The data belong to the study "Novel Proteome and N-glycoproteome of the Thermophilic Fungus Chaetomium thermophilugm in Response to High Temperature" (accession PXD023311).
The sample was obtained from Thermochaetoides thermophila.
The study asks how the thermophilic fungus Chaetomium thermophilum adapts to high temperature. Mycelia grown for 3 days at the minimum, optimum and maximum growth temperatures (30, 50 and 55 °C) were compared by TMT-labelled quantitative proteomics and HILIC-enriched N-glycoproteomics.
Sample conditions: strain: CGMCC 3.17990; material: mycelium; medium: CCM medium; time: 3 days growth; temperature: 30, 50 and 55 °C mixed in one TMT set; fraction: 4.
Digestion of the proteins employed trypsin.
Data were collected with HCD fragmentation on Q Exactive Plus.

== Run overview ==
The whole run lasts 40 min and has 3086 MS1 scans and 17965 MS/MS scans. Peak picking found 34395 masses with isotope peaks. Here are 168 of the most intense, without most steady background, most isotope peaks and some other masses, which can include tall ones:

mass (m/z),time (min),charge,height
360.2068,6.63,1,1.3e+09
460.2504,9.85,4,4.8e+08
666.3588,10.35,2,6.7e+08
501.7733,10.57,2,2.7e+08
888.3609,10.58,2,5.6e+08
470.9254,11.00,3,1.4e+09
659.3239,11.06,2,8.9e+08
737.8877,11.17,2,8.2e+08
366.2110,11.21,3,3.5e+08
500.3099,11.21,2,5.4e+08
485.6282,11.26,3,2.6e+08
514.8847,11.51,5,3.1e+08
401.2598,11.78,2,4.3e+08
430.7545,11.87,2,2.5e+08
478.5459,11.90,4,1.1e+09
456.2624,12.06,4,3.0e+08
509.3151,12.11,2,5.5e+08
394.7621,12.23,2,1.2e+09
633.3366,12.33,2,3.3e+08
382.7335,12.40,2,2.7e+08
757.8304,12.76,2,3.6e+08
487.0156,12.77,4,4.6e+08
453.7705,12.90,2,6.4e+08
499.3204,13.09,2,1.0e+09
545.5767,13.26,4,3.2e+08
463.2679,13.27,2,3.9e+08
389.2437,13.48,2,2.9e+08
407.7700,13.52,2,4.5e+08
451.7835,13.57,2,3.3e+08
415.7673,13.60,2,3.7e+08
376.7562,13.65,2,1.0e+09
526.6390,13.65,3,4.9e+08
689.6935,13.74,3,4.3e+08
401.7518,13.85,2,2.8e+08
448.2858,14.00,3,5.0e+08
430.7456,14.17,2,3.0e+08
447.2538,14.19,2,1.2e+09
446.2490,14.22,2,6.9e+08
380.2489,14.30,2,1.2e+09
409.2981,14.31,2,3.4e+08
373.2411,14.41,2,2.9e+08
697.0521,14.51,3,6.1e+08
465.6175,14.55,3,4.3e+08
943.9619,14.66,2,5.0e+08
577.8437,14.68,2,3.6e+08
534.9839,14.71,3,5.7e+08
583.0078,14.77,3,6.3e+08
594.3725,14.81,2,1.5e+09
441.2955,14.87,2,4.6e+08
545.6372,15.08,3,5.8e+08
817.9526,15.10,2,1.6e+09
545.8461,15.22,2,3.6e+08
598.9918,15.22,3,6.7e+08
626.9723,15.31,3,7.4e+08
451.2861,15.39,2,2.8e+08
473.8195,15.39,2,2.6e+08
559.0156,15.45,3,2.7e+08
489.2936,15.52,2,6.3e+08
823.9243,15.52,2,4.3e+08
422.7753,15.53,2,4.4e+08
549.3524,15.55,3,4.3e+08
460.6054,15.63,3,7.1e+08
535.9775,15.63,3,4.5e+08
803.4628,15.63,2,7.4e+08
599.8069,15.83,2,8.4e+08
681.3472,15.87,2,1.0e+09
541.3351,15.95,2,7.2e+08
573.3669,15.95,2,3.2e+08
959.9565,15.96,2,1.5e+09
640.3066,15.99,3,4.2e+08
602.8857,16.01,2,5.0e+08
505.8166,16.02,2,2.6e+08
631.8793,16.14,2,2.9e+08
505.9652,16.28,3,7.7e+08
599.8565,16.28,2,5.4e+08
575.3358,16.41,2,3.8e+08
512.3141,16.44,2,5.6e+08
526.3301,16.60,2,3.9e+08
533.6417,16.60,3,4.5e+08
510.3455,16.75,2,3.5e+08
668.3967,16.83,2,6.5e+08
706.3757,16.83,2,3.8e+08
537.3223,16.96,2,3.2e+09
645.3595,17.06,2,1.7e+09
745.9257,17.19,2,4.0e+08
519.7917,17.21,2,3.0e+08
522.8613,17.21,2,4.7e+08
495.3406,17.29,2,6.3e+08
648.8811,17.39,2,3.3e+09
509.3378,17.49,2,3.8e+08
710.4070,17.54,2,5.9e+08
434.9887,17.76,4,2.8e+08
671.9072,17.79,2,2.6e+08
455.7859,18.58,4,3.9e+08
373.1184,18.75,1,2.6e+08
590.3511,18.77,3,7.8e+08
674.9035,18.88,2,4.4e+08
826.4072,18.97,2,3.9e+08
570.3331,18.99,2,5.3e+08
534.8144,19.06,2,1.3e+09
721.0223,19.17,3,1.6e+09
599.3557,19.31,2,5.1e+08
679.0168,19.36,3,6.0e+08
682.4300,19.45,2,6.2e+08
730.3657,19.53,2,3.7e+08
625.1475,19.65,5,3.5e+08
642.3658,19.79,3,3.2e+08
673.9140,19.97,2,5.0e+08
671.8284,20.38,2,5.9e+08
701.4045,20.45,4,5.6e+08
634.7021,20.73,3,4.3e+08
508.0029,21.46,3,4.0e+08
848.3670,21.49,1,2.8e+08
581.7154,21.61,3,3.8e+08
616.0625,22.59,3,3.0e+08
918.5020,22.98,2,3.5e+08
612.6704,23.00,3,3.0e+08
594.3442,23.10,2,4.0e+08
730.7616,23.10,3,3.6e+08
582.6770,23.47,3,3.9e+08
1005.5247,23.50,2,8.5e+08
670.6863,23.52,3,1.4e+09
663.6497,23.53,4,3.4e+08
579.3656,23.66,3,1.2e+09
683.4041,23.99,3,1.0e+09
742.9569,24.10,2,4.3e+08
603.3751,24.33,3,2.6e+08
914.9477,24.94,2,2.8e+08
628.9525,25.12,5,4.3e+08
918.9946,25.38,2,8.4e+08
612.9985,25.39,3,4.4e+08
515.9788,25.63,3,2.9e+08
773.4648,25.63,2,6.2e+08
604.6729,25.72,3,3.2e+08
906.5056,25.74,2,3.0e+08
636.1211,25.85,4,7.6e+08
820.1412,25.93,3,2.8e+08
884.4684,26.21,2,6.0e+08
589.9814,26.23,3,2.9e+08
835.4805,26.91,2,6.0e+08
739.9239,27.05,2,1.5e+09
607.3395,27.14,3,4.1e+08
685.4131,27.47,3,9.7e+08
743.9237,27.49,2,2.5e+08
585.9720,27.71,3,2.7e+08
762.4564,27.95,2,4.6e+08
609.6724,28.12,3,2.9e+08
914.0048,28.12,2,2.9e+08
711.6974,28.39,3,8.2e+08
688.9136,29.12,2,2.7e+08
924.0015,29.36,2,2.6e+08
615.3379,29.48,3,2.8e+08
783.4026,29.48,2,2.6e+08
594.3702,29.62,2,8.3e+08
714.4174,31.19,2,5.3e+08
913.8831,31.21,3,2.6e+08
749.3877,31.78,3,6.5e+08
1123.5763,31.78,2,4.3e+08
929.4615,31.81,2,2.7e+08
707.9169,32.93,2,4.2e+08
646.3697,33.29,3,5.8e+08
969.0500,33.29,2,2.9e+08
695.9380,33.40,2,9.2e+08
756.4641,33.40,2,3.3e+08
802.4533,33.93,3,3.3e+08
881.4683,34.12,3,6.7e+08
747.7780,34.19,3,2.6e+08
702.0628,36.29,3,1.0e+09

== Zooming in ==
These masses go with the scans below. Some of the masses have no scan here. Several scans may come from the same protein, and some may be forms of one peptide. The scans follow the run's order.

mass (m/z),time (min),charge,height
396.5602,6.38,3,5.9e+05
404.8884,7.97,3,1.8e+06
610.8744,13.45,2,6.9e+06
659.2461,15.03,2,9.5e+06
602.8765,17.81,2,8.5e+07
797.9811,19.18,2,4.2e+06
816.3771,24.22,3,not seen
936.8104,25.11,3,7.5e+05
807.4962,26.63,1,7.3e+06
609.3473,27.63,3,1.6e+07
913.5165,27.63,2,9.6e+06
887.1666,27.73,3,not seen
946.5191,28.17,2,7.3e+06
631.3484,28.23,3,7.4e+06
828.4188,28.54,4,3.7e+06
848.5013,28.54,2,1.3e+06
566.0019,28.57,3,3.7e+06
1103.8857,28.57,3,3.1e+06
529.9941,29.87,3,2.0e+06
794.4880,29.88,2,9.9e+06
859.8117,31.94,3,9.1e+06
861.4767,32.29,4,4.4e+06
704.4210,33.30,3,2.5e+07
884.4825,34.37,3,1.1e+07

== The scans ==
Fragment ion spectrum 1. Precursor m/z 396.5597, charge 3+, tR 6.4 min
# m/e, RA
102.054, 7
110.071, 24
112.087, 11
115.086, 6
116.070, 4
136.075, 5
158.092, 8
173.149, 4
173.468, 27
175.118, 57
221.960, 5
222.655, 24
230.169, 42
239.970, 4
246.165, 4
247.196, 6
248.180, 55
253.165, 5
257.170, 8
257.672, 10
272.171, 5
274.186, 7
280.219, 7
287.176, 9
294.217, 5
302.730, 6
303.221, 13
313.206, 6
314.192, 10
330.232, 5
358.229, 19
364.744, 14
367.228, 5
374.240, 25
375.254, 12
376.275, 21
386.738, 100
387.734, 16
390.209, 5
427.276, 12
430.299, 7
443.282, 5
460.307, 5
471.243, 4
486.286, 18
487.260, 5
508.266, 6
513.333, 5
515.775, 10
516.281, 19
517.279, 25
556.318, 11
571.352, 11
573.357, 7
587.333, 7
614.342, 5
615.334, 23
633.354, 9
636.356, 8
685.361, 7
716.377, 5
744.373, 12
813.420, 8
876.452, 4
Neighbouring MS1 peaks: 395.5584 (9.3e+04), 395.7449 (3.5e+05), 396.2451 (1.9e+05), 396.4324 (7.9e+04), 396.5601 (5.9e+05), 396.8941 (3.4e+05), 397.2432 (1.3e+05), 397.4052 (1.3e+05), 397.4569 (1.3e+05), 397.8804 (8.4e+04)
Peak annotations:
  175.118 y1
  222.655 y3(2+)
  287.176 y4(2+)
  358.229 b1
  486.286 b2
  615.334 b3
  744.373 b4
  158.092 y1-NH3
  313.206 y2-H2O
  314.192 y2-NH3
  427.276 y3-NH3
  556.318 y4-NH3
  685.361 y5-NH3
  813.420 y6-NH3
  330.232 a1
  587.333 a3
  716.377 a4
  102.054 Imm-E
  112.087 Imm-R-NH3
  230.169 tag ion
First choice: (tmt)-QQEELRR 98%
From: Eukaryotic translation initiation factor 5B (CTHT_0029840, G0S8G9, Chaetomium thermophilum)

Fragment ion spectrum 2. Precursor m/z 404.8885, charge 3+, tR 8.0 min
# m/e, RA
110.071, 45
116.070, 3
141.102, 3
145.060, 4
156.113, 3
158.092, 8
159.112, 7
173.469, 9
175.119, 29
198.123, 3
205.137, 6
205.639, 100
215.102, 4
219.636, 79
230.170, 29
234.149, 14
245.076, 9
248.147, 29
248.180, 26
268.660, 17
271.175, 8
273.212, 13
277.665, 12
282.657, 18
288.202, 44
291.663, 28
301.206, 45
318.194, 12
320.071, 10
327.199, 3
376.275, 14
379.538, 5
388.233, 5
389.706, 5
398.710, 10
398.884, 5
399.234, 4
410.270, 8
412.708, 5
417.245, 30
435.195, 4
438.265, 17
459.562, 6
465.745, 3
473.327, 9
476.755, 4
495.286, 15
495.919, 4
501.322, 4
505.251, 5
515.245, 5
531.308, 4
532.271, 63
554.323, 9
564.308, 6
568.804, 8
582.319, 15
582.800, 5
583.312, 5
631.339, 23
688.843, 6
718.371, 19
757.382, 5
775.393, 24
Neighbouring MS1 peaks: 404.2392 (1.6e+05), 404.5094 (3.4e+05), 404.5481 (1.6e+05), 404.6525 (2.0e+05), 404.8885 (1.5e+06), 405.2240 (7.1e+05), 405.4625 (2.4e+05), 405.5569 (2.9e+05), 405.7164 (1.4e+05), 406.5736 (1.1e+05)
Peak annotations:
  175.119 y1
  288.202 y2
  417.245 y3
  532.271 y4
  631.339 y5
  718.371 y6
  775.393 y7
  301.206 b1
  438.265 b2
  219.636 b2(2+)
  495.286 b3
  248.147 b3(2+)
  582.319 b4
  291.663 b4(2+)
  398.710 b6(2+)
  158.092 y1-NH3
  271.175 y2-NH3
  399.234 y3-H2O
  515.245 y4-NH3
  757.382 y7-H2O
  564.308 b4-H2O
  282.657 b4-H2O(2+)
  389.706 b6-H2O(2+)
  273.212 a1
  410.270 a2
  554.323 a4
  398.884 precursor-H2O(3+)
  145.060 int GS
  215.102 int VD
  245.076 int DE
  110.071 Imm-H
  230.170 tag ion
First choice: (tmt)-AHGSVDEIR 99%
From: V-type proton ATPase subunit a (CTHT_0006730, G0RYH7, Chaetomium thermophilum)

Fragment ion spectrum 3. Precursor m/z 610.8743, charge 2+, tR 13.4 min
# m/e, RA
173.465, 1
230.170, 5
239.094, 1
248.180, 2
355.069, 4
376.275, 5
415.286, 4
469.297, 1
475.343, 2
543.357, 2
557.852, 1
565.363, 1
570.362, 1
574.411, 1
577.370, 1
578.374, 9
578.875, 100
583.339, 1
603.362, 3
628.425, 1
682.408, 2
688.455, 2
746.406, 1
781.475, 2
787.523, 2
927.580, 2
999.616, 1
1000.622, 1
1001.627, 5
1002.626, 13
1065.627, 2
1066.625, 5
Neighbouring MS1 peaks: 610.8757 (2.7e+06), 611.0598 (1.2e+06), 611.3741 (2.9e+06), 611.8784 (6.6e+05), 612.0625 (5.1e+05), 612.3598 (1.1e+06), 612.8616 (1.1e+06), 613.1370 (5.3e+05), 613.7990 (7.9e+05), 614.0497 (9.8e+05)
Peak annotations:
  376.275 y1
  475.343 y2
  574.411 y3
  688.455 y4
  787.523 y5
  746.406 b5
  469.297 b3-CH4SO
  583.339 b4-CH4SO
  682.408 b5-CH4SO
  781.475 b6-CH4SO
  578.875 precursor-CH4SO(2+)
  230.170 tag ion
First choice: (tmt)-GM(ox)VNVVK(tmt) 90%
From: Isochorismatase-like domain-containing protein (CTHT_0024050, G0S546, Chaetomium thermophilum)

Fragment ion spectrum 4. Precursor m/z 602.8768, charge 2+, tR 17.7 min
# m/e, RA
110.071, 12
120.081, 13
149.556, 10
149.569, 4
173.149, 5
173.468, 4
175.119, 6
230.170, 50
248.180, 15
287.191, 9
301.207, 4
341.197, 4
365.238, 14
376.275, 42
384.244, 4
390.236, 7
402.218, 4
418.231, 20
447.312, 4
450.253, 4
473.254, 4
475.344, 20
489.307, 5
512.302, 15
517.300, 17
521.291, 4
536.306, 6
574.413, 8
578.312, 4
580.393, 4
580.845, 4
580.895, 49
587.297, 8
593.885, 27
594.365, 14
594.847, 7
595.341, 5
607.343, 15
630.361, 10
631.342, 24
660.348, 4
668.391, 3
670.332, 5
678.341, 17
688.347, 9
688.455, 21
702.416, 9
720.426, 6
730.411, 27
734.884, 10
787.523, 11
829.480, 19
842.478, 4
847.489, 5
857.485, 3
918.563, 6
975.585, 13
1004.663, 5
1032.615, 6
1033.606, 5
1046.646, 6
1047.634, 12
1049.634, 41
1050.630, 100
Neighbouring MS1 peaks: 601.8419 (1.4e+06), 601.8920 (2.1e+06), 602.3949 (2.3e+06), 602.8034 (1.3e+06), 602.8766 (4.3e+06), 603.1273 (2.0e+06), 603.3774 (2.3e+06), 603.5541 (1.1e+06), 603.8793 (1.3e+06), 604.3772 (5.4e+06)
Compared with scan 3, the neutral mass is about 15.99 Da lighter. Shared peaks include that scan's y1, y2, y3, y4 and y5. Shifted by that mass: scan 3's b5 to 730.411.
Peak annotations:
  376.275 y1
  475.344 y2
  574.413 y3
  688.455 y4
  787.523 y5
  918.563 y6
  287.191 b1
  418.231 b2
  517.300 b3
  631.342 b4
  730.411 b5
  829.480 b6
  390.236 a2
  489.307 a3
  702.416 a5
  594.365 precursor-NH3(2+)
  230.170 tag ion
First choice: (tmt)-GMVNVVK(tmt) 99%
From: Isochorismatase-like domain-containing protein (CTHT_0024050, G0S546, Chaetomium thermophilum)

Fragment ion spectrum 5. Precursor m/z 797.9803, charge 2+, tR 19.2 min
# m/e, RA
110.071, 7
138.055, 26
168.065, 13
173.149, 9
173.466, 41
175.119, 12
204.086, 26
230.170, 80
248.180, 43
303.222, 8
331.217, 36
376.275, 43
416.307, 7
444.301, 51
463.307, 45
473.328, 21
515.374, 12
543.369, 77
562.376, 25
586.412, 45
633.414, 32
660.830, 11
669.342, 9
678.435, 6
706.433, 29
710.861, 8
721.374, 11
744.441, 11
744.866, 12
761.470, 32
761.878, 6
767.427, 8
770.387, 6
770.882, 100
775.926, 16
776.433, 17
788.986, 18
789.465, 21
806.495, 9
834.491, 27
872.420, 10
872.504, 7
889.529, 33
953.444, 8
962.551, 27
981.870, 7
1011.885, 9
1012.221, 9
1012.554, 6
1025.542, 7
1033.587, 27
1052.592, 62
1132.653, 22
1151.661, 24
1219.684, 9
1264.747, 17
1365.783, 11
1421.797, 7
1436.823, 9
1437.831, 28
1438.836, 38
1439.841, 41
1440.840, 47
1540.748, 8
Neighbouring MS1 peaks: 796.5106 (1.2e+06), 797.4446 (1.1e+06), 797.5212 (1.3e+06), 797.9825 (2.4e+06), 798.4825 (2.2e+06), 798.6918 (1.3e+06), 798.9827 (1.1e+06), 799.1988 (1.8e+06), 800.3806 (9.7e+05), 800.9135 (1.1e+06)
Peak annotations:
  376.275 y1
  463.307 y2
  562.376 y3
  633.414 y4
  761.470 y5
  889.529 y6
  1052.592 y7
  1151.661 y8
  1264.747 y9
  331.217 b1
  444.301 b2
  543.369 b3
  706.433 b4
  834.491 b5
  962.551 b6
  1033.587 b7
  1132.653 b8
  1219.684 b9
  744.441 y5-NH3
  872.504 y6-NH3
  303.222 a1
  416.307 a2
  515.374 a3
  678.435 a4
  806.495 a5
  789.465 precursor-NH3(2+)
  230.170 tag ion
First choice: (tmt)-TLVYQQAVSK(tmt) 99%
From: Aspartyl-tRNA synthetase-like protein (CTHT_0060810, G0SF50, Chaetomium thermophilum)

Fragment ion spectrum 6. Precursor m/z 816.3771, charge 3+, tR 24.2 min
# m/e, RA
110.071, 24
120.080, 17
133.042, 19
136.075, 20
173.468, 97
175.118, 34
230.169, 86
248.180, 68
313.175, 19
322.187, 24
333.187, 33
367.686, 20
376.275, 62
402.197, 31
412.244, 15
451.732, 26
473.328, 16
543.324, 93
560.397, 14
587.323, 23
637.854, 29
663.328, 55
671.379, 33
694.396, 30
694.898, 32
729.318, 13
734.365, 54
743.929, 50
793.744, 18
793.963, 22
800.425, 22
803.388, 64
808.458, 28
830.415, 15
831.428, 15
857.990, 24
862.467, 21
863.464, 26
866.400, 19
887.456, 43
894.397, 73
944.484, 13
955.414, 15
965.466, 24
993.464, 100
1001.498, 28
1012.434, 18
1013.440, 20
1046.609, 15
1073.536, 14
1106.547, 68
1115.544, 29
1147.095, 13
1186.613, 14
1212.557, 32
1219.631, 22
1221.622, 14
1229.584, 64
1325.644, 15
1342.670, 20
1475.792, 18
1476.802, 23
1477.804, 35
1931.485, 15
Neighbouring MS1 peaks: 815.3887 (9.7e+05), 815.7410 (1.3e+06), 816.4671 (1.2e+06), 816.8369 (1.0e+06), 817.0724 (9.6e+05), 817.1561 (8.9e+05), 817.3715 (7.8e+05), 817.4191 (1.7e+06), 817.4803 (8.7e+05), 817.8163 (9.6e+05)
Peak annotations: none made
First choice: none found

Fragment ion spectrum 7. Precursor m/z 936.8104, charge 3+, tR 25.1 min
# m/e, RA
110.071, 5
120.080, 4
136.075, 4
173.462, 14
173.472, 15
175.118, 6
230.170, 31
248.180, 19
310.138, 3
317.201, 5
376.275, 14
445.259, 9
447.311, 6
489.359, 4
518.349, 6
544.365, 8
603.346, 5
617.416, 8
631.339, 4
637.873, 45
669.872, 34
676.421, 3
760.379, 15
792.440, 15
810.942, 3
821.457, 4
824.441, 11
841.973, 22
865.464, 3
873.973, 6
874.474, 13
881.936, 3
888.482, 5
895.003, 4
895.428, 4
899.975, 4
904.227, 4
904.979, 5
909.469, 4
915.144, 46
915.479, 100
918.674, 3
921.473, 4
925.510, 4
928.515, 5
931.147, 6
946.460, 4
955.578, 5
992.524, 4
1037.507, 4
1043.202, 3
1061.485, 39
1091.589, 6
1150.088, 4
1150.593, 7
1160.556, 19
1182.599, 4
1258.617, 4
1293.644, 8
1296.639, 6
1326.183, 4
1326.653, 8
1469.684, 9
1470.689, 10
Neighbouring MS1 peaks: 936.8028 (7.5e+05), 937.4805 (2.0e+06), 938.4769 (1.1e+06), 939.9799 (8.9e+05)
Peak annotations:
  376.275 y1
  447.311 y2
  518.349 y3
  617.416 y4
  669.872 y10(2+)
  824.441 y13(2+)
  873.973 y14(2+)
  317.201 b1
  445.259 b2
  631.339 b3
  760.379 b4
  946.460 b5
  1061.485 b6
  1160.556 b7
  1469.684 b10
  955.578 y8-CH4SO
  637.873 y10-CH4SO(2+)
  792.440 y13-CH4SO(2+)
  841.973 y14-CH4SO(2+)
  865.464 y14-NH3(2+)
  603.346 a3
  915.144 precursor-CH4SO(3+)
  310.138 int PPD
  136.075 Imm-Y
  230.170 tag ion
  874.474 y14(2+) isotope
  915.479 precursor-CH4SO(3+) isotope
  1470.689 b10 isotope
First choice: (tmt)-SQWEWDVPPDYRPGM(ox)TVAAK(tmt) picked at isotope +1 95%
From: V-type proton ATPase subunit a (CTHT_0006730, G0RYH7, Chaetomium thermophilum)

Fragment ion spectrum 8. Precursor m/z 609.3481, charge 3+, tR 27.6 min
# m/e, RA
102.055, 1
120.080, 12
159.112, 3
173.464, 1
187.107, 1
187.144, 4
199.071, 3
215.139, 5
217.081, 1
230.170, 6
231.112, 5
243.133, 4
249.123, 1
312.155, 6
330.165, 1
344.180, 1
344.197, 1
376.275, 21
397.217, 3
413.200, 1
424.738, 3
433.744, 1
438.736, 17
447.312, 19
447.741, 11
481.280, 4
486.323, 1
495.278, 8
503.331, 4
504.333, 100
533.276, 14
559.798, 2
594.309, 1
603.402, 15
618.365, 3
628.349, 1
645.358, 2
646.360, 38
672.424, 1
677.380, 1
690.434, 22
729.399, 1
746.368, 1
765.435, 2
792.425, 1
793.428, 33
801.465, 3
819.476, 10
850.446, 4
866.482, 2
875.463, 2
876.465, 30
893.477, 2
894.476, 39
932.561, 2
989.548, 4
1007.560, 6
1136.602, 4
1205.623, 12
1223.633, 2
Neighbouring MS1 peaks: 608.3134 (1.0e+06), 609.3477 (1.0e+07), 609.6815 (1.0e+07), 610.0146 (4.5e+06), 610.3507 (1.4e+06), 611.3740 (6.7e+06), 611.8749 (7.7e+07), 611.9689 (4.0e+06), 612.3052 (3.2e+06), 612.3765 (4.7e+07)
Peak annotations:
  376.275 y1
  447.312 y2
  504.333 y3
  603.402 y4
  690.434 y5
  819.476 y6
  932.561 y7
  533.276 b3
  646.360 b4
  793.428 b5
  894.476 b6
  1007.560 b7
  1136.602 b8
  1223.633 b9
  486.323 y3-H2O
  672.424 y5-H2O
  801.465 y6-H2O
  628.349 b4-H2O
  876.465 b6-H2O
  989.548 b7-H2O
  1205.623 b9-H2O
  618.365 a4
  765.435 a5
  866.482 a6
  159.112 int SV-CO
  187.107 int SV
  187.144 int TL-CO
  199.071 int SE-H2O
  215.139 int TL
  217.081 int SE
  231.112 int FT-H2O
  243.133 int EI
  249.123 int FT
  312.155 int SEI-H2O
  330.165 int SEI
  344.180 int TLE
  102.055 Imm-E
  120.080 Imm-F
  230.170 tag ion
First choice: (tmt)-SSEIFTLESVGAK(tmt) 99%
From: UDP-glucose-glycoprotein glucosyltransferase-like protein (CTHT_0048990, G0SB58, Chaetomium thermophilum)

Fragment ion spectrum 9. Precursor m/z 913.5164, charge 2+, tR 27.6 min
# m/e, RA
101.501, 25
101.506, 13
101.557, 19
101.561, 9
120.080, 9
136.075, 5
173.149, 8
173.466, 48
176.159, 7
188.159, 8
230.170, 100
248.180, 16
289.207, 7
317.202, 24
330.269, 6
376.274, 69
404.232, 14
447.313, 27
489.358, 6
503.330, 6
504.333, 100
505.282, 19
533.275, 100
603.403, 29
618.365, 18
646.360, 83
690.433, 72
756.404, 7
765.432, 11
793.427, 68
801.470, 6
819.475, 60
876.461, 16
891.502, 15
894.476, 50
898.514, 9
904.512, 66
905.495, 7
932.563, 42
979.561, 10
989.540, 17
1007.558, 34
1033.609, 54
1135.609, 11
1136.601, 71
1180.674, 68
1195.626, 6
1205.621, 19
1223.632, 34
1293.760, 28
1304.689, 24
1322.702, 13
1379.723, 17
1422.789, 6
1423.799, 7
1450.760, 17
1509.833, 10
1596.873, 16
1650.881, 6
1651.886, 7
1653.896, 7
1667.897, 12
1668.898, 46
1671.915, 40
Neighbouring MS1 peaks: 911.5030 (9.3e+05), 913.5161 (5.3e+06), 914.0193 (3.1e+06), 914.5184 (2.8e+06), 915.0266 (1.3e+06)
Same neutral mass as scan 8, at another charge and at about the same time. The peaks in common include that scan's b9, y1, y2, y3, y4, y5, y6 and y7.
Peak annotations:
  376.274 y1
  447.313 y2
  504.333 y3
  603.403 y4
  690.433 y5
  819.475 y6
  932.563 y7
  1033.609 y8
  1180.674 y9
  1293.760 y10
  1422.789 y11
  1509.833 y12
  317.202 b1
  404.232 b2
  533.275 b3
  646.360 b4
  793.427 b5
  894.476 b6
  1007.558 b7
  1136.601 b8
  1223.632 b9
  1322.702 b10
  1379.723 b11
  1450.760 b12
  801.470 y6-H2O
  876.461 b6-H2O
  989.540 b7-H2O
  1205.621 b9-H2O
  1304.689 b10-H2O
  289.207 a1
  505.282 a3
  618.365 a4
  765.432 a5
  979.561 a7
  904.512 precursor-H2O(2+)
  120.080 Imm-F
  230.170 tag ion
  1423.799 y11 isotope
First choice: (tmt)-SSEIFTLESVGAK(tmt) 99%
From: UDP-glucose-glycoprotein glucosyltransferase-like protein (CTHT_0048990, G0SB58, Chaetomium thermophilum)

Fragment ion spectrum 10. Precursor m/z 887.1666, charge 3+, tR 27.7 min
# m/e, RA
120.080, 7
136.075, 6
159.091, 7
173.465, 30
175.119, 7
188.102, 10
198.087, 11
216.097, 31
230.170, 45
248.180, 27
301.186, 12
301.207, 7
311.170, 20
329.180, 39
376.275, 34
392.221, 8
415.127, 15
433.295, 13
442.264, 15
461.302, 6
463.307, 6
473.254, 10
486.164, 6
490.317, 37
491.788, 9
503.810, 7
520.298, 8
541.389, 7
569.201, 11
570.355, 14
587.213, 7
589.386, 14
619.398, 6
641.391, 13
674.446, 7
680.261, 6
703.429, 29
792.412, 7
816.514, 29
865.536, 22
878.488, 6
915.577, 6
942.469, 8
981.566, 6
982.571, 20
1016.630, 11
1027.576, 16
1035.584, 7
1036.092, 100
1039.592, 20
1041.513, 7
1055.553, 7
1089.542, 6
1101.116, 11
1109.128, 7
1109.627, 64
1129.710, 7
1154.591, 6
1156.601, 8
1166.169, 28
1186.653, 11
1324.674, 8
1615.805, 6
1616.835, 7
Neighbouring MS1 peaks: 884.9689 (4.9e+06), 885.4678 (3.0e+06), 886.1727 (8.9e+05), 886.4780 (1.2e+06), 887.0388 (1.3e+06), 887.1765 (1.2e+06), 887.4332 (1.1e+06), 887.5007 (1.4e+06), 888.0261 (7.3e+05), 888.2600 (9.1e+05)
Peak annotations:
  376.275 y1
  490.317 y2
  589.386 y3
  703.429 y4
  816.514 y5
  915.577 y6
  1016.630 y7
  1129.710 y8
  865.536 y11(2+)
  1036.092 y14(2+)
  1109.627 y15(2+)
  1166.169 y16(2+)
  216.097 b2
  329.180 b3
  442.264 b4
  1027.576 y14-NH3(2+)
  1101.116 y15-NH3(2+)
  198.087 b2-H2O
  311.170 b3-H2O
  188.102 a2
  301.186 a3
  942.469 int PEDK(tmt)NE
  120.080 Imm-F
  230.170 tag ion
First choice: NTLIFPEDK(tmt)NELTVLNVNK(tmt) 90%
From: UDP-glucose-glycoprotein glucosyltransferase-like protein (CTHT_0048990, G0SB58, Chaetomium thermophilum)

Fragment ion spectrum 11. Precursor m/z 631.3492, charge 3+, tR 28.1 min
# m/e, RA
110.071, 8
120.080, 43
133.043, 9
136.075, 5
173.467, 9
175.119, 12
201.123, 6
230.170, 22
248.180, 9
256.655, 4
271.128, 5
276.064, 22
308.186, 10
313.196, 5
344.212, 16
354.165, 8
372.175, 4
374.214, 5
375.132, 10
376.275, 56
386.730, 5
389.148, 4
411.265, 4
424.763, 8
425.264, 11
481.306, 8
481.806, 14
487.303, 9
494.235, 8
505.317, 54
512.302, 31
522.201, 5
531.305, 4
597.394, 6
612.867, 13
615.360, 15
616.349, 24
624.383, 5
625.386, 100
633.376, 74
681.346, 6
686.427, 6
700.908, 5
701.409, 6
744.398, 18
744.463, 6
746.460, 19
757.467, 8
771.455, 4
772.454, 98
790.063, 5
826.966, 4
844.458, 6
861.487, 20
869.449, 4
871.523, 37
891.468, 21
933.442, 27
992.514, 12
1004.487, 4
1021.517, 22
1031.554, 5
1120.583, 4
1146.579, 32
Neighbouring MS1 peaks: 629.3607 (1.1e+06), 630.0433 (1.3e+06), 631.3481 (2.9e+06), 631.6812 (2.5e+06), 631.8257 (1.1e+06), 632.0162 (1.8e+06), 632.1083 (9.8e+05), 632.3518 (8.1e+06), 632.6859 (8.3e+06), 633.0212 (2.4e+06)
Peak annotations:
  376.275 y1
  505.317 y2
  633.376 y3
  746.460 y4
  861.487 y5
  1021.517 y6
  1120.583 y7
  344.212 b1
  512.302 b3
  625.386 b4
  772.454 b5
  871.523 b6
  1031.554 b7
  1146.579 b8
  487.303 y2-H2O
  615.360 y3-H2O
  616.349 y3-NH3
  308.186 y3-H2O(2+)
  844.458 y5-NH3
  1004.487 y6-NH3
  597.394 a4
  744.463 a5
  276.064 int C(cam)D
  375.132 int VC(cam)D
  389.148 int C(cam)DI
  522.201 int FVC(cam)D
  120.080 Imm-F
  133.043 Imm-C(cam)
  230.170 tag ion
First choice: (tmt)-NPALFVC(cam)DIQEK(tmt) 99%
From: Isochorismatase-like domain-containing protein (CTHT_0024050, G0S546, Chaetomium thermophilum)

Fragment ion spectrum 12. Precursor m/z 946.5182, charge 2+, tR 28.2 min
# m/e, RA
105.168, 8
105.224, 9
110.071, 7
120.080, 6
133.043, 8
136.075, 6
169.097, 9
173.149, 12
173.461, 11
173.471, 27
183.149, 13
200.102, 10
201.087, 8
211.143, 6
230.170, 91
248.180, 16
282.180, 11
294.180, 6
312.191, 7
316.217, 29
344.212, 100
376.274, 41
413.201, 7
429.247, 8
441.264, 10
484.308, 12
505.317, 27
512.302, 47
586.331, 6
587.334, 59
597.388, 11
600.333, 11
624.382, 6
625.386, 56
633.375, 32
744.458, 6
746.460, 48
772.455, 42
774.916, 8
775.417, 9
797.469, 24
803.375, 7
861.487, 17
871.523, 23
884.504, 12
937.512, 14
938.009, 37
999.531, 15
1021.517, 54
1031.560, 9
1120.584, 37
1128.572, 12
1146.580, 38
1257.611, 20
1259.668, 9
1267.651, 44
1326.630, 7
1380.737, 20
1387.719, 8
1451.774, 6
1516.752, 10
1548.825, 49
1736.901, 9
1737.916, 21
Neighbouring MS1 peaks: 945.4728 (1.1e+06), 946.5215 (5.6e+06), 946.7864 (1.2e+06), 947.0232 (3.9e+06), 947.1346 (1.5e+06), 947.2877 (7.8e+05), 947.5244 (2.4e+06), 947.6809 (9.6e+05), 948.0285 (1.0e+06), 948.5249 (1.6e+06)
The same neutral mass as scan 11, at another charge and at about the same time. The peaks in common include scan 11's b8, y1, y2, y3, y4, y5, y6 and y7.
Peak annotations:
  376.274 y1
  505.317 y2
  633.375 y3
  746.460 y4
  861.487 y5
  1021.517 y6
  1120.584 y7
  1267.651 y8
  1380.737 y9
  1451.774 y10
  1548.825 y11
  774.916 y11(2+)
  344.212 b1
  441.264 b2
  512.302 b3
  625.386 b4
  772.455 b5
  871.523 b6
  1031.560 b7
  1146.580 b8
  1259.668 b9
  1387.719 b10
  1516.752 b11
  1128.572 b8-H2O
  316.217 a1
  484.308 a3
  597.388 a4
  744.458 a5
  937.512 precursor-H2O(2+)
  938.009 precursor-NH3(2+)
  169.097 int PA
  282.180 int PAL
  429.247 int PALF
  120.080 Imm-F
  133.043 Imm-C(cam)
  230.170 tag ion
  775.417 y11(2+) isotope
First choice: (tmt)-NPALFVC(cam)DIQEK(tmt) 99%
From: Isochorismatase-like domain-containing protein (CTHT_0024050, G0S546, Chaetomium thermophilum)

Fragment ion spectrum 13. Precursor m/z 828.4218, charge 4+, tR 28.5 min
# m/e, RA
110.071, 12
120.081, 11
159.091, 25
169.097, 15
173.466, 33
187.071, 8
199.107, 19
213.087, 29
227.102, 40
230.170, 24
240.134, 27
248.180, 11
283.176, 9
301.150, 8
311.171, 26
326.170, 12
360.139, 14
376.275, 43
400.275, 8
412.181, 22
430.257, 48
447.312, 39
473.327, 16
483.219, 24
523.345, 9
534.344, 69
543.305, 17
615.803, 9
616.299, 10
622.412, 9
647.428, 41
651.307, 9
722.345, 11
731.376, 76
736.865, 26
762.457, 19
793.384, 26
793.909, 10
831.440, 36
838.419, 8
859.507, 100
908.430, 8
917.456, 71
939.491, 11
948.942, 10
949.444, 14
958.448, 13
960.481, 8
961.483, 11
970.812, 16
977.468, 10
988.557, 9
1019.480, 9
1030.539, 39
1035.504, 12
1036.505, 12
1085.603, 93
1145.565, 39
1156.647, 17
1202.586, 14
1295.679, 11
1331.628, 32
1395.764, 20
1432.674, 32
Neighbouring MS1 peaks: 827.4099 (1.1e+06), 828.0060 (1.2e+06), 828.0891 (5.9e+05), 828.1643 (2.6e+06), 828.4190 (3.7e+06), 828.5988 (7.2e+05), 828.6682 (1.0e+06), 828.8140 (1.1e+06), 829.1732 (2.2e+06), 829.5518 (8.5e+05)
Peak annotations:
  376.275 y1
  447.312 y2
  534.344 y3
  647.428 y4
  762.457 y5
  859.507 y6
  430.257 y6(2+)
  988.557 y7
  1085.603 y8
  543.305 y8(2+)
  1156.647 y9
  1395.764 y12
  939.491 y17(2+)
  400.275 b2
  731.376 b5
  917.456 b6
  1030.539 b7
  1145.565 b8
  1202.586 b9
  1331.628 b10
  1432.674 b11
  169.097 int AP
  187.071 int GE
  199.107 int TP
  213.087 int PD
  227.102 int PE
  240.134 int APA
  311.171 int APAA
  326.170 int PDL
  412.181 int PEGQ
  483.219 int PEGQA
  159.091 Imm-W
  230.170 tag ion
First choice: (tmt)-GLSEDWLDGETPEGQAPAAAPEPDLSAK(tmt) picked at isotope +1 98%
From: Eukaryotic translation initiation factor 5B (CTHT_0029840, G0S8G9, Chaetomium thermophilum)

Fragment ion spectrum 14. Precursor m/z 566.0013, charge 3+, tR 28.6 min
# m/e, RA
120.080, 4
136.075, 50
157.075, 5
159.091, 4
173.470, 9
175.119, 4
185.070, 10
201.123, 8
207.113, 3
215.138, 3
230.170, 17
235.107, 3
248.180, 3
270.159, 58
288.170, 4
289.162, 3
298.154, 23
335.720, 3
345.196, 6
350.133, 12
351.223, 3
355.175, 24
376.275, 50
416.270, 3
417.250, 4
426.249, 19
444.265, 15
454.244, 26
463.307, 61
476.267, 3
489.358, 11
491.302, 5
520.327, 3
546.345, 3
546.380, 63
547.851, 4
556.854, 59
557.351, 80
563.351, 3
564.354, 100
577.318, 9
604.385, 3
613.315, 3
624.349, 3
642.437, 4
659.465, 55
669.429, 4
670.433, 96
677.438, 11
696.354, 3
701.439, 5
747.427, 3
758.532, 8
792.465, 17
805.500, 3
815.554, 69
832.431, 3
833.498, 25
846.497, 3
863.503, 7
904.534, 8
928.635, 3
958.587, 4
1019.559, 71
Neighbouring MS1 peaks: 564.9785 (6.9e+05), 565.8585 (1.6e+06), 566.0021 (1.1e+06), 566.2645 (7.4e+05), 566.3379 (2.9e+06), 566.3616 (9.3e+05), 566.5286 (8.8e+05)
Peak annotations:
  376.275 y1
  463.307 y2
  564.354 y3
  677.438 y4
  792.465 y5
  863.503 y6
  345.196 b1
  444.265 b2
  557.351 b3
  670.433 b4
  833.498 b5
  904.534 b6
  1019.559 b7
  546.345 y3-H2O
  416.270 a2
  642.437 a4
  805.500 a5
  207.113 int YA-CO
  215.138 int IT
  235.107 int YA
  350.133 int YAD
  136.075 Imm-Y
  230.170 tag ion
First choice: (tmt)-DVILYADITSK(tmt) 99%
From: UDP-glucose-glycoprotein glucosyltransferase-like protein (CTHT_0048990, G0SB58, Chaetomium thermophilum)

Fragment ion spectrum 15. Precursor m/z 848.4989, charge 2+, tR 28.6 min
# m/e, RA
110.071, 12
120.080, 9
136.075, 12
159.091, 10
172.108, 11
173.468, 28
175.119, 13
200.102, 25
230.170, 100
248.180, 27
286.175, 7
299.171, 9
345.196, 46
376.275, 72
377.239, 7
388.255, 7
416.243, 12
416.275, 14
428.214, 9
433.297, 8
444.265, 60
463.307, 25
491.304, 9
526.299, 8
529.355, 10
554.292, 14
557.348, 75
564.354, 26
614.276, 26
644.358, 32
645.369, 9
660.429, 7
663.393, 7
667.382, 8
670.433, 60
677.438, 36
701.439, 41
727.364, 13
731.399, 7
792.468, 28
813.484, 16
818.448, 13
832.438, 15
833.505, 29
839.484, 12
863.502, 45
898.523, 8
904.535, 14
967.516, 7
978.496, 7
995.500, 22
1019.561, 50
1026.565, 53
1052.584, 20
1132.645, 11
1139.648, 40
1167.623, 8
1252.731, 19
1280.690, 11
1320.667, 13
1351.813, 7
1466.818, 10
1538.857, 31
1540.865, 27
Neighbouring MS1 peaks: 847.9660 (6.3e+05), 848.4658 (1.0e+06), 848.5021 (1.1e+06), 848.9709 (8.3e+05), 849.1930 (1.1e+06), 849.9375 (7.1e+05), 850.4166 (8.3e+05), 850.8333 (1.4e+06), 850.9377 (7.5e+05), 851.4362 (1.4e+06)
Same neutral mass as scan 14, at another charge and at about the same time. The peaks in common include scan 14's b6, b7, y1, y2, y3, y4, y5 and y6.
Peak annotations:
  376.275 y1
  463.307 y2
  564.354 y3
  677.438 y4
  792.468 y5
  863.502 y6
  1026.565 y7
  1139.648 y8
  1252.731 y9
  1351.813 y10
  345.196 b1
  444.265 b2
  557.348 b3
  670.433 b4
  904.535 b6
  1019.561 b7
  1132.645 b8
  529.355 a3
  136.075 Imm-Y
  230.170 tag ion
First choice: (tmt)-DVILYADITSK(tmt) 99%
From: UDP-glucose-glycoprotein glucosyltransferase-like protein (CTHT_0048990, G0SB58, Chaetomium thermophilum)

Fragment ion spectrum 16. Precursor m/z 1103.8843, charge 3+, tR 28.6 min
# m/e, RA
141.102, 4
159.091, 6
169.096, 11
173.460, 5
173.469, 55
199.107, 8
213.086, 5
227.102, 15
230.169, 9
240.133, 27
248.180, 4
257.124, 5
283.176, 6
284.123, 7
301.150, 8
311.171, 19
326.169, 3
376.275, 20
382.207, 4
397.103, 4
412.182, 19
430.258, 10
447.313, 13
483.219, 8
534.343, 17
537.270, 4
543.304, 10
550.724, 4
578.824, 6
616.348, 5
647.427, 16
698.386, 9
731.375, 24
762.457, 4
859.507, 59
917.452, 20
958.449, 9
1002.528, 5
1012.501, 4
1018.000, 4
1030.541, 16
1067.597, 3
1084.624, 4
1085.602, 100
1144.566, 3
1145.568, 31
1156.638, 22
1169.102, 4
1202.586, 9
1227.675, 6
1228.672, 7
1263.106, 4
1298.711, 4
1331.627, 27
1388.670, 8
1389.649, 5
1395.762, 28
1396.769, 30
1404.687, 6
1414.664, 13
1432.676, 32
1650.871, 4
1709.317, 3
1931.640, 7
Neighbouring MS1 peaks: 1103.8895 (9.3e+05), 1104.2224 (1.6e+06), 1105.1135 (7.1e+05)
Peak annotations:
  376.275 y1
  447.313 y2
  534.343 y3
  647.427 y4
  762.457 y5
  859.507 y6
  430.258 y6(2+)
  1085.602 y8
  543.304 y8(2+)
  1156.638 y9
  578.824 y9(2+)
  1227.675 y10
  1298.711 y11
  1395.762 y12
  698.386 y12(2+)
  616.348 b4
  731.375 b5
  917.452 b6
  1030.541 b7
  1145.568 b8
  1202.586 b9
  1331.627 b10
  1432.676 b11
  1067.597 y8-H2O
  1414.664 b11-H2O
  1404.687 a11
  141.102 int AP-CO
  169.096 int AP
  199.107 int TP
  213.086 int PD
  227.102 int PE
  240.133 int APA
  257.124 int GQA
  284.123 int PEG
  311.171 int APAA
  326.169 int PDL
  412.182 int PEGQ
  483.219 int PEGQA
  159.091 Imm-W
  230.169 tag ion
  1228.672 y10 isotope
  1396.769 y12 isotope
First choice: (tmt)-GLSEDWLDGETPEGQAPAAAPEPDLSAK(tmt) 99%
From: Eukaryotic translation initiation factor 5B (CTHT_0029840, G0S8G9, Chaetomium thermophilum)

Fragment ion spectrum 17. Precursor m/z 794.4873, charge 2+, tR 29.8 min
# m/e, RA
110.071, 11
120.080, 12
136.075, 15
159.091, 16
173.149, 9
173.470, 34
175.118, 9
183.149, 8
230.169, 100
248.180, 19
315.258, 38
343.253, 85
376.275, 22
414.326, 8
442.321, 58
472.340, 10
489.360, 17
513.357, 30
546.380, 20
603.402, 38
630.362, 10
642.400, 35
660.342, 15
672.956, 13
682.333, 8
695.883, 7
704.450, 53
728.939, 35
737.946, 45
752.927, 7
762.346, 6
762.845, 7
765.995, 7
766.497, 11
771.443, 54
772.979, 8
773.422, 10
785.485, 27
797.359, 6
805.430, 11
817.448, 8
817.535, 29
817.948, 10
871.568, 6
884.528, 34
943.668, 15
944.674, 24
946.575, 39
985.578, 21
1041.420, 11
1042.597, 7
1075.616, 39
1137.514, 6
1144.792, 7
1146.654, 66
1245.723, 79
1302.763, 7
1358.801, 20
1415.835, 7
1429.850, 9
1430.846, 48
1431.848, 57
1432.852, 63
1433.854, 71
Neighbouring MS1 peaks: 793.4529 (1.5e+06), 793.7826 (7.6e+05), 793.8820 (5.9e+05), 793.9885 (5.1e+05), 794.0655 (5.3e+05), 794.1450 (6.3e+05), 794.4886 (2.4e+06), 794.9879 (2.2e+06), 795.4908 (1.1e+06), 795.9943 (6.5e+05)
Peak annotations:
  489.360 y2
  546.380 y3
  603.402 y4
  704.450 y5
  817.535 y6
  946.575 y7
  1075.616 y8
  1146.654 y9
  1245.723 y10
  343.253 b1
  442.321 b2
  513.357 b3
  642.400 b4
  771.443 b5
  884.528 b6
  985.578 b7
  1042.597 b8
  728.939 b10(2+)
  315.258 a1
  414.326 a2
  785.485 precursor-H2O(2+)
  230.169 tag ion
First choice: (tmt)-IVAEELTGGK(tmt)L 99%
From: Uncharacterized protein (CTHT_0055110, G0SBX2, Chaetomium thermophilum)

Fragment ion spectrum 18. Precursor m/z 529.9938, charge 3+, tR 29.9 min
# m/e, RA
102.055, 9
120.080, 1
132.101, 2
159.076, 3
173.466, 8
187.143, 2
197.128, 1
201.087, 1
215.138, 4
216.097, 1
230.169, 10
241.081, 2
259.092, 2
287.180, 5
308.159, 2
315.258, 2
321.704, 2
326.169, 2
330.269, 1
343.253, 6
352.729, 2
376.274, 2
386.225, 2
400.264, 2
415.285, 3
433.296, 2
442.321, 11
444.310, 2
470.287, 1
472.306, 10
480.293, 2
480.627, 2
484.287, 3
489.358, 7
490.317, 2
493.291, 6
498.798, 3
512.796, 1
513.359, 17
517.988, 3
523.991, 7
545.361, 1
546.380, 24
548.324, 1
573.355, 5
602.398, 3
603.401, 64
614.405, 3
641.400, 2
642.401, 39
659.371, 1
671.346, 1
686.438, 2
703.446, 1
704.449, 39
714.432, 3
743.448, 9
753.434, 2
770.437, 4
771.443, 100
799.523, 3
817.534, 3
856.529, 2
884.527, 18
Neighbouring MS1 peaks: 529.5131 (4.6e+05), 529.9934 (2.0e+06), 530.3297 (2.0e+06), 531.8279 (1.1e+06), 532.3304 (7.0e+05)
The same neutral mass as scan 17, in a different charge state and at about the same time. The peaks in common include scan 17's b4, b5, b6, y2, y3, y4, y5 and y6.
Peak annotations:
  132.101 y1
  489.358 y2
  546.380 y3
  603.401 y4
  704.449 y5
  352.729 y5(2+)
  817.534 y6
  343.253 b1
  442.321 b2
  513.359 b3
  642.401 b4
  771.443 b5
  884.527 b6
  686.438 y5-H2O
  799.523 y6-H2O
  400.264 y6-H2O(2+)
  753.434 b5-H2O
  315.258 a1
  614.405 a4
  743.448 a5
  856.529 a6
  523.991 precursor-H2O(3+)
  159.076 int TG
  187.143 int LT-CO
  197.128 int LT-H2O
  201.087 int AE
  215.138 int LT
  216.097 int TGG
  241.081 int EE-H2O
  259.092 int EE
  415.285 int GK(tmt)
  472.306 int GGK(tmt)
  573.355 int TGGK(tmt)
  102.055 Imm-E
  230.169 tag ion
First choice: (tmt)-IVAEELTGGK(tmt)L 99%
From: Uncharacterized protein (CTHT_0055110, G0SBX2, Chaetomium thermophilum)

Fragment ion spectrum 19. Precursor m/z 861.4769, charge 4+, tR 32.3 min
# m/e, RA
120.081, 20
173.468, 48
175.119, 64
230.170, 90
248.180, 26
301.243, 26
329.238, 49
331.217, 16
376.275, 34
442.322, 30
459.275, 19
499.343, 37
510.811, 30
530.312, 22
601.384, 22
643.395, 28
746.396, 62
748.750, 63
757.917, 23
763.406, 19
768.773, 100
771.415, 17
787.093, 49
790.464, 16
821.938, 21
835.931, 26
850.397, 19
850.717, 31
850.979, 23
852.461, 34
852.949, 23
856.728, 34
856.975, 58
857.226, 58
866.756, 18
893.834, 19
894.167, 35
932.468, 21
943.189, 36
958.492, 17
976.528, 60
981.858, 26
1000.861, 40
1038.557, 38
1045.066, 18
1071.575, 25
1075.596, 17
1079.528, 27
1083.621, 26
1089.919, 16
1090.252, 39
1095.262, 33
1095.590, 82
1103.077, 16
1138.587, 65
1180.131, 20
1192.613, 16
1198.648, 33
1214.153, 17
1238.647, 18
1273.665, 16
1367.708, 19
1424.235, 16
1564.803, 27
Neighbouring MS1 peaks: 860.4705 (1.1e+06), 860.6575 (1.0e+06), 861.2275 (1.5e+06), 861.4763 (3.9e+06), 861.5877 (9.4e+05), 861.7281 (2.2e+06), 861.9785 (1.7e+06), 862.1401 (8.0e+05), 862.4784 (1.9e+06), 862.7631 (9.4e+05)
Peak annotations:
  175.119 y1
  763.406 y6
  1138.587 y9
  748.750 y14(3+)
  1180.131 y15(2+)
  787.093 y15(3+)
  981.858 y21(3+)
  1000.861 y22(3+)
  1038.557 y23(3+)
  329.238 b1
  442.322 b2
  499.343 b3
  1083.621 b9
  1198.648 b10
  768.773 b15(3+)
  893.834 b18(3+)
  1089.919 b23(3+)
  301.243 a1
  856.728 precursor-H2O(4+)
  856.975 precursor-NH3(4+)
  120.081 Imm-F
  230.170 tag ion
  857.226 precursor-NH3(4+) isotope
  894.167 b18(3+) isotope
  1090.252 b23(3+) isotope
First choice: (tmt)-VLGPITSADDFK(tmt)K(tmt)EDFEVFLQAER picked at isotope +1 90%
From: UDP-glucose-glycoprotein glucosyltransferase-like protein (CTHT_0048990, G0SB58, Chaetomium thermophilum)

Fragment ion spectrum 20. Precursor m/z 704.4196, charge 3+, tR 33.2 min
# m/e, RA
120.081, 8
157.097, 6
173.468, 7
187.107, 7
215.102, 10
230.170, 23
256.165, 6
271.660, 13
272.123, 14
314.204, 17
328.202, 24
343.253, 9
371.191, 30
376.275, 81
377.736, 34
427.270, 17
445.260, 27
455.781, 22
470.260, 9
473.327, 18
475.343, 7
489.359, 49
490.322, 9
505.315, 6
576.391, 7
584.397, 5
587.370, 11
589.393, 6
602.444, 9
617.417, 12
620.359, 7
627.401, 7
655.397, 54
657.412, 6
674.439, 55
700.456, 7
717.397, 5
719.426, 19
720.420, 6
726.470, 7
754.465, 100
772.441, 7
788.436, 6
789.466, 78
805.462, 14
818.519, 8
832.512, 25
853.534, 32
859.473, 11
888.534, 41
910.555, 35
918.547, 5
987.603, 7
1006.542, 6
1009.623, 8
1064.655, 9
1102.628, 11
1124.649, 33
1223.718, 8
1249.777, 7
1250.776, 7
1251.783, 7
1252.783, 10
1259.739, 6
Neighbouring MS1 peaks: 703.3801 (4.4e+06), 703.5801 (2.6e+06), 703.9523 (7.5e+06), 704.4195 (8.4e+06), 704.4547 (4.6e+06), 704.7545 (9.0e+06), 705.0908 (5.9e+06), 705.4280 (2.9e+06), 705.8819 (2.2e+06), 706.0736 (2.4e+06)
Peak annotations:
  376.275 y1
  489.359 y2
  617.417 y3
  674.439 y4
  789.466 y5
  888.534 y6
  987.603 y7
  1102.628 y8
  445.260 b2
  655.397 b4
  754.465 b5
  853.534 b6
  910.555 b7
  1009.623 b8
  1124.649 b9
  1223.718 b10
  657.412 y4-NH3
  772.441 y5-NH3
  720.420 y12-NH3(2+)
  627.401 a4
  726.470 a5
  157.097 int VG
  187.107 int VD-CO
  215.102 int VD
  256.165 int VVG
  272.123 int GVD
  371.191 int VGVD
  230.170 tag ion
First choice: (tmt)-TNPIVVGVDVVDGQLK(tmt) 99%
From: Eukaryotic translation initiation factor 5B (CTHT_0029840, G0S8G9, Chaetomium thermophilum)

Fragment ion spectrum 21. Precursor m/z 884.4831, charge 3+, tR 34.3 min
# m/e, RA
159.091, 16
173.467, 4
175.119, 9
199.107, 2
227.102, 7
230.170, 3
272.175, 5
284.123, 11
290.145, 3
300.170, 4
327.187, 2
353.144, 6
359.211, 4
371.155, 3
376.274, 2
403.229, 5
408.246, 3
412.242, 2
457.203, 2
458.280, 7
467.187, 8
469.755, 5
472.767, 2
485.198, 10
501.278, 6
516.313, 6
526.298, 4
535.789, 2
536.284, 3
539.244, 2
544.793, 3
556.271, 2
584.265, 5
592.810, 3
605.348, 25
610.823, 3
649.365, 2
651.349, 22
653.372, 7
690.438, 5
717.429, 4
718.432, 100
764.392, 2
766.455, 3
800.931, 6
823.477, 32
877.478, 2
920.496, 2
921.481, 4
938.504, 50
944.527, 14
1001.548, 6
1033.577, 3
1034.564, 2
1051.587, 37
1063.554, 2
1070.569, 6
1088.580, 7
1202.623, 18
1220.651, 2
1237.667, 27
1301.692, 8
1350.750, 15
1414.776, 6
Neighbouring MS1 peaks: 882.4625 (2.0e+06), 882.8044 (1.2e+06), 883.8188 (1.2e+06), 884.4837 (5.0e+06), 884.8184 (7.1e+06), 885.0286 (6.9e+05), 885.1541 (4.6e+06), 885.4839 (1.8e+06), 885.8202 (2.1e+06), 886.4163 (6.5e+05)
Peak annotations:
  175.119 y1
  290.145 y2
  403.229 y3
  516.313 y4
  653.372 y5
  327.187 y5(2+)
  766.455 y6
  823.477 y7
  412.242 y7(2+)
  938.504 y8
  469.755 y8(2+)
  1051.587 y9
  526.298 y9(2+)
  1237.667 y10
  1350.750 y11
  359.211 b1
  458.280 b2
  605.348 b3
  718.432 b4
  944.527 b6
  1001.548 b7
  1088.580 b8
  1202.623 b9
  1301.692 b10
  1414.776 b11
  920.496 y8-H2O
  921.481 y8-NH3
  1033.577 y9-H2O
  1034.564 y9-NH3
  610.823 y10-NH3(2+)
  1070.569 b8-H2O
  690.438 a4
  199.107 int PE-CO
  227.102 int PE
  272.175 int LW-CO
  284.123 int PEG
  300.170 int LW
  371.155 int PEGS
  485.198 int PEGSN
  584.265 int PEGSNV
  159.091 Imm-W
  230.170 tag ion
First choice: (tmt)-EVFLPEGSNVLWLN(deam)GLHLIDR 99%
From: UDP-glucose-glycoprotein glucosyltransferase-like protein (CTHT_0048990, G0SB58, Chaetomium thermophilum)

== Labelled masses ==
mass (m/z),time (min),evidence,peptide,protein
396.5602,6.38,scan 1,(tmt)-QQEELRR,CTHT_0029840
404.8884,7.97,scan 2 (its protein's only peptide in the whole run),(tmt)-AHGSVDEIR,V-type proton ATPase subunit a (G0RYH7) (rests on one peptide)
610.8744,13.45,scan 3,(tmt)-GM(ox)VNVVK(tmt),Isochorismatase-like domain-containing protein (G0S546)
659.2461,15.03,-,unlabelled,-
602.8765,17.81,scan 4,(tmt)-GMVNVVK(tmt),Isochorismatase-like domain-containing protein (G0S546)
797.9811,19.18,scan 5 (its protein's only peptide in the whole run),(tmt)-TLVYQQAVSK(tmt),Aspartyl-tRNA synthetase-like protein (G0SF50) (rests on one peptide)
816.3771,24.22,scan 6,unlabelled,-
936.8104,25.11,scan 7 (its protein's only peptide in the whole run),(tmt)-SQWEWDVPPDYRPGM(ox)TVAAK(tmt) picked at isotope +1,V-type proton ATPase subunit a (G0RYH7) (rests on one peptide)
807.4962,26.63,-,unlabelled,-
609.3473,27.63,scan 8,(tmt)-SSEIFTLESVGAK(tmt),UDP-glucose-glycoprotein glucosyltransferase-like protein (G0SB58)
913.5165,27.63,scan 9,(tmt)-SSEIFTLESVGAK(tmt),UDP-glucose-glycoprotein glucosyltransferase-like protein (G0SB58)
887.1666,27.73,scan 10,NTLIFPEDK(tmt)NELTVLNVNK(tmt),UDP-glucose-glycoprotein glucosyltransferase-like protein (G0SB58)
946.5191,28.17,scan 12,(tmt)-NPALFVC(cam)DIQEK(tmt),Isochorismatase-like domain-containing protein (G0S546)
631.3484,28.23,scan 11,(tmt)-NPALFVC(cam)DIQEK(tmt),Isochorismatase-like domain-containing protein (G0S546)
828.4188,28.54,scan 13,(tmt)-GLSEDWLDGETPEGQAPAAAPEPDLSAK(tmt) picked at isotope +1,CTHT_0029840
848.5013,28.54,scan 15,(tmt)-DVILYADITSK(tmt),UDP-glucose-glycoprotein glucosyltransferase-like protein (G0SB58)
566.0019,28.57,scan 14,(tmt)-DVILYADITSK(tmt),UDP-glucose-glycoprotein glucosyltransferase-like protein (G0SB58)
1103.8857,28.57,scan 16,(tmt)-GLSEDWLDGETPEGQAPAAAPEPDLSAK(tmt),CTHT_0029840
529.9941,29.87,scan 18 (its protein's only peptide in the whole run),(tmt)-IVAEELTGGK(tmt)L,Uncharacterized protein (G0SBX2) (rests on one peptide)
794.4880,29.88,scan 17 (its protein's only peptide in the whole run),(tmt)-IVAEELTGGK(tmt)L,Uncharacterized protein (G0SBX2) (rests on one peptide)
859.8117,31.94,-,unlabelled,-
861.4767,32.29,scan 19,(tmt)-VLGPITSADDFK(tmt)K(tmt)EDFEVFLQAER picked at isotope +1,UDP-glucose-glycoprotein glucosyltransferase-like protein (G0SB58)
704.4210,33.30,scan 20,(tmt)-TNPIVVGVDVVDGQLK(tmt),CTHT_0029840
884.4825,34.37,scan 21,(tmt)-EVFLPEGSNVLWLN(deam)GLHLIDR,UDP-glucose-glycoprotein glucosyltransferase-like protein (G0SB58)

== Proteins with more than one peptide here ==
- Scans 1, 13, 16 and 20: 3 peptides of Eukaryotic translation initiation factor 5B (CTHT_0029840, G0S8G9, Chaetomium thermophilum). These scans cover residues 67-94, 221-227 and 995-1010 of its 1116 residues.
- Scans 2 and 7: 2 peptides of V-type proton ATPase subunit a (CTHT_0006730, G0RYH7, Chaetomium thermophilum). These scans cover residues 149-157 and 499-518 of its 878 residues.
- Scans 3, 4, 11 and 12: 2 peptides of Isochorismatase-like domain-containing protein (CTHT_0024050, G0S546, Chaetomium thermophilum). These scans cover residues 12-23 and 187-193 of its 211 residues.
- Scans 8, 9, 10, 14, 15, 19 and 21: 5 peptides of UDP-glucose-glycoprotein glucosyltransferase-like protein (CTHT_0048990, G0SB58, Chaetomium thermophilum). These scans cover residues 182-192, 343-363, 656-674, 810-833 and 1099-1111 of its 1509 residues.